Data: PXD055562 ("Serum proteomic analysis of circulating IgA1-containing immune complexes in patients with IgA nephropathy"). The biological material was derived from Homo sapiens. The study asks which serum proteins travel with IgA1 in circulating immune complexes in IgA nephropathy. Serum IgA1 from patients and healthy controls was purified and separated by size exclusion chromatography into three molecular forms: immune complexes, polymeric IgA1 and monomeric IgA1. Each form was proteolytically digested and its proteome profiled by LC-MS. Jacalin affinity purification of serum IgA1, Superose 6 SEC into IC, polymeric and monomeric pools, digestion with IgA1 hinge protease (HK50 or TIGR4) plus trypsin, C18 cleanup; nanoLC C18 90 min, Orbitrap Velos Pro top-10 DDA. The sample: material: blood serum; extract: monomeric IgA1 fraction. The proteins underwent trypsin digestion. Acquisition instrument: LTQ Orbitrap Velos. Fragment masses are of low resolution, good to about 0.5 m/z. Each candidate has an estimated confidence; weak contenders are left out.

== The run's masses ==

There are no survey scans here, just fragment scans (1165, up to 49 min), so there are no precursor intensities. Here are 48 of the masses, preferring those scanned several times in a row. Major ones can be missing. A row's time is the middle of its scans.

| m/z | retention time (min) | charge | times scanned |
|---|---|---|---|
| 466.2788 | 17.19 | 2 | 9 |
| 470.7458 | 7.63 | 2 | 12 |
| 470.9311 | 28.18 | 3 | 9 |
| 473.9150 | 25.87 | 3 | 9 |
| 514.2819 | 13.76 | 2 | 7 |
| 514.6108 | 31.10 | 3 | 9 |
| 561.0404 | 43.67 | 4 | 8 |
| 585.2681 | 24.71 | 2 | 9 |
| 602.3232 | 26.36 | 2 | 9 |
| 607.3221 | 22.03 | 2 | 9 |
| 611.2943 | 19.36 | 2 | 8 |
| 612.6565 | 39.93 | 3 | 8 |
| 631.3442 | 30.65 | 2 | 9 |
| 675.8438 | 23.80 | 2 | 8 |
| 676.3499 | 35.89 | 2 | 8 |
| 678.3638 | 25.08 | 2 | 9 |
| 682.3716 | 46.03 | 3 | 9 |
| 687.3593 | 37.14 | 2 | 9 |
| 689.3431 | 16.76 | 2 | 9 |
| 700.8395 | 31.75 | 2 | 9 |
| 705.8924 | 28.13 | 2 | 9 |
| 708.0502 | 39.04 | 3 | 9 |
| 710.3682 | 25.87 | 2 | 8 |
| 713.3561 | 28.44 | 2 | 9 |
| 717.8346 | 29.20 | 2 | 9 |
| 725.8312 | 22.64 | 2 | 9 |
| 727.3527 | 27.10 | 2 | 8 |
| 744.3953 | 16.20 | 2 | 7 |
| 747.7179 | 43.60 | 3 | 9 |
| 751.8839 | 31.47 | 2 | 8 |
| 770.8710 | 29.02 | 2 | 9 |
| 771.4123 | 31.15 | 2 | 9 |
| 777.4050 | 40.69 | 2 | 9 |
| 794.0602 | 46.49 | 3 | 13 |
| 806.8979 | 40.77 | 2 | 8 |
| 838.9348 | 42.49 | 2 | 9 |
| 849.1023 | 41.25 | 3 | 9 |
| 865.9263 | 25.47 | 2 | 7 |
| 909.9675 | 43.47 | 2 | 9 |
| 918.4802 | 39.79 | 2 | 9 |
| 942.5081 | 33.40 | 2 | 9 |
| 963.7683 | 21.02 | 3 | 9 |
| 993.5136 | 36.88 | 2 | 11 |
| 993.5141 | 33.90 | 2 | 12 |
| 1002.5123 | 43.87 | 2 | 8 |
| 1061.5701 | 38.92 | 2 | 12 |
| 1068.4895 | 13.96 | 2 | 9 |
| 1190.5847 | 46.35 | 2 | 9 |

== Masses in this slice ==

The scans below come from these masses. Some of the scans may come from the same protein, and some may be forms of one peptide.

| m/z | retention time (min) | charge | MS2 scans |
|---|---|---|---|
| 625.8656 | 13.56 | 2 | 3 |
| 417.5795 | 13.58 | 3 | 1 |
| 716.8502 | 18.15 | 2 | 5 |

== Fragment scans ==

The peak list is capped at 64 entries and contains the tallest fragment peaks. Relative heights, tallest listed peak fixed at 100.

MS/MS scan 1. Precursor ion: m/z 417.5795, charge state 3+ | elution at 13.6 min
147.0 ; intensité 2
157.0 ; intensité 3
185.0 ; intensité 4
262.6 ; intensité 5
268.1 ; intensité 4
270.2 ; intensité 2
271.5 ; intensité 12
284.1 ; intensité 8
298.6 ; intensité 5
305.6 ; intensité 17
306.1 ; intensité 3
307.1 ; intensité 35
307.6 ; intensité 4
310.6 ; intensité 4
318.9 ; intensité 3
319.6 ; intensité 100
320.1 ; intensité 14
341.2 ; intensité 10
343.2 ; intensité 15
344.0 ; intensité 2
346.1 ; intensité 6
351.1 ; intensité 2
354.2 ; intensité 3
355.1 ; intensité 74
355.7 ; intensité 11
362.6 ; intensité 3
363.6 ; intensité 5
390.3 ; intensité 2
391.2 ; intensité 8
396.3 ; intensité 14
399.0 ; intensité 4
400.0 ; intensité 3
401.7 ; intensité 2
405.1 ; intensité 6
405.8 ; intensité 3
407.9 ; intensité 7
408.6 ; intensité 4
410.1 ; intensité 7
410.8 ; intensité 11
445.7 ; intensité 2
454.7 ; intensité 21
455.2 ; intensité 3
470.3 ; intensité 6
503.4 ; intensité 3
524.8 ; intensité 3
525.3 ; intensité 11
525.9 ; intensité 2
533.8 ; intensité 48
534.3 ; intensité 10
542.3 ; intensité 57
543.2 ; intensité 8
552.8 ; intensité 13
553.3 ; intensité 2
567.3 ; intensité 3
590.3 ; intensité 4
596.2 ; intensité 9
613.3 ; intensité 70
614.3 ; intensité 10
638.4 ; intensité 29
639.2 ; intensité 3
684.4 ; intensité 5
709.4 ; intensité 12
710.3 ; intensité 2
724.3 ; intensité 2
Matched peaks: 542.3 [y5] | 613.3 [y6] | 307.1 [y6^2] | 684.4 [y7] | 391.2 [y8^2] | 533.8 [y10^2] | 590.3 [y11^2] | 341.2 [b3] | 470.3 [b4] | 567.3 [b5] | 638.4 [b6] | 319.6 [b6^2] | 709.4 [b7] | 355.1 [b7^2] | 454.7 [b9^2] | 503.4 [b10^2] | 552.8 [b11^2] | 396.3 [y4-18] | 343.2 [y3 or y7^2] | 543.2 [y5 M+1] | 614.3 [y6 M+1] | 639.2 [b6 M+1] | 710.3 [b7 M+1]
Assignment: ALREPAAQAPVK
Probability correct: 0.99
From: Immunoglobulin delta heavy chain (P0DOX3) (or a close relative)

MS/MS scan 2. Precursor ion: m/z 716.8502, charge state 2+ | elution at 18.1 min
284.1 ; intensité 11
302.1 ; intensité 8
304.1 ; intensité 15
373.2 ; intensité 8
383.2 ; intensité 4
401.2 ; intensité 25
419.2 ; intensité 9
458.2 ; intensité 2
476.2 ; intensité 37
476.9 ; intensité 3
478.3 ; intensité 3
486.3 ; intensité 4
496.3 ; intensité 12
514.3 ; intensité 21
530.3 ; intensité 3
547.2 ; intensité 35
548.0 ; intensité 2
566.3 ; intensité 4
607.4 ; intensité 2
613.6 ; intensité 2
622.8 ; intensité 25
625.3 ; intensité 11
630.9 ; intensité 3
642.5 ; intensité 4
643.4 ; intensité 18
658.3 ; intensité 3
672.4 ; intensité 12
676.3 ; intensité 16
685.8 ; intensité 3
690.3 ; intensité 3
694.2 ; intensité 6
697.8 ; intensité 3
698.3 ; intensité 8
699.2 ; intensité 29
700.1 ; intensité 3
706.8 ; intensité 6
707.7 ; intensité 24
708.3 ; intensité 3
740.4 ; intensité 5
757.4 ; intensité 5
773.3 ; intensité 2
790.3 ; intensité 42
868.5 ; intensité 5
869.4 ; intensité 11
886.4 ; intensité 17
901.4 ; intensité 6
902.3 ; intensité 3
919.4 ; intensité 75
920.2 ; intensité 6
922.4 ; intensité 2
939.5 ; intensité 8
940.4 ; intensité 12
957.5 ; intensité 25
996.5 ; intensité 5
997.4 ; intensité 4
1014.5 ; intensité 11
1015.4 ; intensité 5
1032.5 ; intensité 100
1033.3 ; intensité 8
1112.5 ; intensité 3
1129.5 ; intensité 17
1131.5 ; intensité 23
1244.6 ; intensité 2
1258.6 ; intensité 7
Matched peaks: no assignments
Assignment: unidentified

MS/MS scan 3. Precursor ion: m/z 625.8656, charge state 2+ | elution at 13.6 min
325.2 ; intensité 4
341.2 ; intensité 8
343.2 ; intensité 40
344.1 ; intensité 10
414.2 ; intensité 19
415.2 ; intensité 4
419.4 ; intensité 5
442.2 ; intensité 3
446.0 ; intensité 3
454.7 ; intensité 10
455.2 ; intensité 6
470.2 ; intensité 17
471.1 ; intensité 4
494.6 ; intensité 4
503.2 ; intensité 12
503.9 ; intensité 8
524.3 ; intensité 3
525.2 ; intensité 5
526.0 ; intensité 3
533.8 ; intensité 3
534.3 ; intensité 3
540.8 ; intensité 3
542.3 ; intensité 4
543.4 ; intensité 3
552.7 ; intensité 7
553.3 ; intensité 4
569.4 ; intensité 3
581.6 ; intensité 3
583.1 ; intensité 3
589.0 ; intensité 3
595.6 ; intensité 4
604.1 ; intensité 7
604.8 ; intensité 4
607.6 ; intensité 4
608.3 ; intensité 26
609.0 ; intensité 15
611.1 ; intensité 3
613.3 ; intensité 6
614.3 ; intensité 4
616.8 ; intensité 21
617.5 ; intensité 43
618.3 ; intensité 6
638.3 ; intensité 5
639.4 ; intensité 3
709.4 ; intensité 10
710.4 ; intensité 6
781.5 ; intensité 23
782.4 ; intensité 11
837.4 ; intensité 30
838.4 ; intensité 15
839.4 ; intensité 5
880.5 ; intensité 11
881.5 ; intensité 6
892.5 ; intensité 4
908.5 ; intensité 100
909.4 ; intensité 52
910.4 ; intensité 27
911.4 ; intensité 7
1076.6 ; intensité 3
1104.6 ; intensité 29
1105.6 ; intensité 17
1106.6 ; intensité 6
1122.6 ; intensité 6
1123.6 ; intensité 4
Same neutral mass as scan 1, at another charge and at about the same time. The peaks in common include that scan's b4, b6, b7, b9^2, b10^2, y5, y6 and y10^2.
Matched peaks: 343.2 [y3] | 414.2 [y4] | 542.3 [y5] | 613.3 [y6] | 781.5 [y8] | 910.4 [y9] | 533.8 [y10^2] | 341.2 [b3] | 470.2 [b4] | 638.3 [b6] | 709.4 [b7] | 837.4 [b8] | 908.5 [b9] | 454.7 [b9^2] | 503.2 [b10^2] | 1104.6 [b11] | 325.2 [y3-18] | 524.3 [y5-18] | 892.5 [y9-18] | 442.2 [a4] | 880.5 [a9] | 1076.6 [a11] | 616.8 [parent-18^2] | 415.2 [y4 M+1] | 471.1 [b4 M+1] | 639.4 [b6 M+1] | 710.4 [b7 M+1] | 782.4 [y8 M+1] | 838.4 [b8 M+1] | 909.4 [b9 M+1] | 911.4 [y9 M+1] | 1105.6 [b11 M+1]
Assignment: ALREPAAQAPVK
Probability correct: 0.99
From: Immunoglobulin delta heavy chain (P0DOX3) (or a close relative)

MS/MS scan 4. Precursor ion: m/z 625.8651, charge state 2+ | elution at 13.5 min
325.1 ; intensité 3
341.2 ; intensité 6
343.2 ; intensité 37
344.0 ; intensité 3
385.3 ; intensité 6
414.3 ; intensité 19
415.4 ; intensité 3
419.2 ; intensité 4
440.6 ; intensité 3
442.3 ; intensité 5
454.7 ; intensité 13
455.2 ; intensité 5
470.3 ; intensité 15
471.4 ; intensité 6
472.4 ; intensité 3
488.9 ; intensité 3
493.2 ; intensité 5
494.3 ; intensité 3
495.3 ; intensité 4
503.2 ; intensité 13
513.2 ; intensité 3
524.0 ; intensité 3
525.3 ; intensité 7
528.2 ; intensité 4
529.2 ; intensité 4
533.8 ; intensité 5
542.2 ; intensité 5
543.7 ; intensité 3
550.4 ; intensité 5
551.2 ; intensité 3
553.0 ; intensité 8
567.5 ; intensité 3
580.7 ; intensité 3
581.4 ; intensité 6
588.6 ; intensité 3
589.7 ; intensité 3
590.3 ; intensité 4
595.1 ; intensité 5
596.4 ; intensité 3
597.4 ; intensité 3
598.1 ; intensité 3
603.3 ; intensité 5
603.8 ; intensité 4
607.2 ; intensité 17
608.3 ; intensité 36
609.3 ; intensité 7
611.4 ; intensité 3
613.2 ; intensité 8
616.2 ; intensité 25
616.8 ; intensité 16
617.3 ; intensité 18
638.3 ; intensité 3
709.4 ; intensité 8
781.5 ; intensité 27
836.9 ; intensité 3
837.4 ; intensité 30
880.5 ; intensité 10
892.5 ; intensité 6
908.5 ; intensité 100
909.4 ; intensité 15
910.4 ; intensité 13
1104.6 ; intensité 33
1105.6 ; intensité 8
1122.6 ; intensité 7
The same precursor as scan 3 and at about the same time. The peaks in common include scan 3's b11, y3, y4, y5, y6, y8, y9 and y10^2.
Matched peaks: 343.2 [y3] | 414.3 [y4] | 542.2 [y5] | 613.2 [y6] | 781.5 [y8] | 910.4 [y9] | 533.8 [y10^2] | 590.3 [y11^2] | 341.2 [b3] | 470.3 [b4] | 638.3 [b6] | 709.4 [b7] | 837.4 [b8] | 908.5 [b9] | 454.7 [b9^2] | 503.2 [b10^2] | 1104.6 [b11] | 596.4 [y6-17] | 892.5 [y9-18] | 550.4 [b5-17] | 442.3 [a4] | 880.5 [a9] | 616.8 [parent-18^2] | 415.4 [y4 M+1] | 471.4 [b4 M+1] | 909.4 [b9 M+1] | 1105.6 [b11 M+1]
Assignment: ALREPAAQAPVK
Probability correct: 0.99
From: Immunoglobulin delta heavy chain (P0DOX3) (or a close relative)

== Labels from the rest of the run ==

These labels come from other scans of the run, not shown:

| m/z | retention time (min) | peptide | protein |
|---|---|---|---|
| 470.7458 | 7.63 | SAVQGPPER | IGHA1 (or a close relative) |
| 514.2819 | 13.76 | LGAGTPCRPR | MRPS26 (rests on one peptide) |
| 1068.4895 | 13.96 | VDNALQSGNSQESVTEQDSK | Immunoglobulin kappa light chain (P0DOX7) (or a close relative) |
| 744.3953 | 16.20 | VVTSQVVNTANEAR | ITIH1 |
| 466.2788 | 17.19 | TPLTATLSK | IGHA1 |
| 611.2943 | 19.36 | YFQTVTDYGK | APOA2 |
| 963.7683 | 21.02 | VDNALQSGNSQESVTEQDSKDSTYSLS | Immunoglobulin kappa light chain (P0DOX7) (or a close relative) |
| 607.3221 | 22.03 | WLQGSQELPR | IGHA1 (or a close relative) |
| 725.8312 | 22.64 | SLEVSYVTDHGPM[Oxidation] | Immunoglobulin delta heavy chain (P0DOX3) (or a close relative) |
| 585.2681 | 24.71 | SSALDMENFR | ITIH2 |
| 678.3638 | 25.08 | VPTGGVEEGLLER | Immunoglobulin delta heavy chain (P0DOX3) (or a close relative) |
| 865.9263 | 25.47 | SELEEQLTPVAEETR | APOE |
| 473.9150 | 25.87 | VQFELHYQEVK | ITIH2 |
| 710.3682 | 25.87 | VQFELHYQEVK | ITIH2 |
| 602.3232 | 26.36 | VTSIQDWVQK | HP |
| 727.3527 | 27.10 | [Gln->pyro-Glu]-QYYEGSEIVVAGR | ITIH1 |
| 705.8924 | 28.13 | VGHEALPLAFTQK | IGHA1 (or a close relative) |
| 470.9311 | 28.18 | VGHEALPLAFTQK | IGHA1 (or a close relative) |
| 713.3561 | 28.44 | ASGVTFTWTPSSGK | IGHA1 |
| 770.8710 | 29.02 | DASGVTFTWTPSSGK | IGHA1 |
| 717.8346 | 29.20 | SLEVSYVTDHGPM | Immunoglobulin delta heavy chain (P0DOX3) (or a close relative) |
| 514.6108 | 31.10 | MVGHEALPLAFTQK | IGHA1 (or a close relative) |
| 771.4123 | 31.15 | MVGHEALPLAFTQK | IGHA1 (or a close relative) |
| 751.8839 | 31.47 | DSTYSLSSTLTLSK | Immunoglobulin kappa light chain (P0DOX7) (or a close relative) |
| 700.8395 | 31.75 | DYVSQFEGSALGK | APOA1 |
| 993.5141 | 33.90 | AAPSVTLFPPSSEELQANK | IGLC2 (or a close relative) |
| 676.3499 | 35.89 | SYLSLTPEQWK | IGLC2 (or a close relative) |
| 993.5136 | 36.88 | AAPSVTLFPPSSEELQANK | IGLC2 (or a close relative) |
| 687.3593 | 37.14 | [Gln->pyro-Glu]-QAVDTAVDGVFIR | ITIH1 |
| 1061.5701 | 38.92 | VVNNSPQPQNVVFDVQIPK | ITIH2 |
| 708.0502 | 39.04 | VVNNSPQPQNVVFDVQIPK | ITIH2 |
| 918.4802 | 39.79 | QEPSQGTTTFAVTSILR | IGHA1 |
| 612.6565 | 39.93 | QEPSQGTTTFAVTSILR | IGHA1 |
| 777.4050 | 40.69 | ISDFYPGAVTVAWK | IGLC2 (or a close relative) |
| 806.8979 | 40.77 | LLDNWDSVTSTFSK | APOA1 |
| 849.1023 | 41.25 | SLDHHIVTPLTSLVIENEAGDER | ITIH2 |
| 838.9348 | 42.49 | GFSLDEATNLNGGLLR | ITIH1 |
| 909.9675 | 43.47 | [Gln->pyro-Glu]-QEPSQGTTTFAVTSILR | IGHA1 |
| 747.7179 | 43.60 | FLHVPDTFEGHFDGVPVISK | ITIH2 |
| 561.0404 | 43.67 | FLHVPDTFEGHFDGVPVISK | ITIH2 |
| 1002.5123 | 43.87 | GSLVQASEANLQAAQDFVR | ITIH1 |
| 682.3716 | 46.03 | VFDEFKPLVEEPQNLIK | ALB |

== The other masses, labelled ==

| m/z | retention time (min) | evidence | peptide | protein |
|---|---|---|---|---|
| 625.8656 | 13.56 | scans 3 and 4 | ALREPAAQAPVK | Immunoglobulin delta heavy chain (P0DOX3) (or a close relative) |
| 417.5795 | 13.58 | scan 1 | ALREPAAQAPVK | Immunoglobulin delta heavy chain (P0DOX3) (or a close relative) |
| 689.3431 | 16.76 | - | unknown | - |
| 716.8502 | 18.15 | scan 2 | unknown | - |
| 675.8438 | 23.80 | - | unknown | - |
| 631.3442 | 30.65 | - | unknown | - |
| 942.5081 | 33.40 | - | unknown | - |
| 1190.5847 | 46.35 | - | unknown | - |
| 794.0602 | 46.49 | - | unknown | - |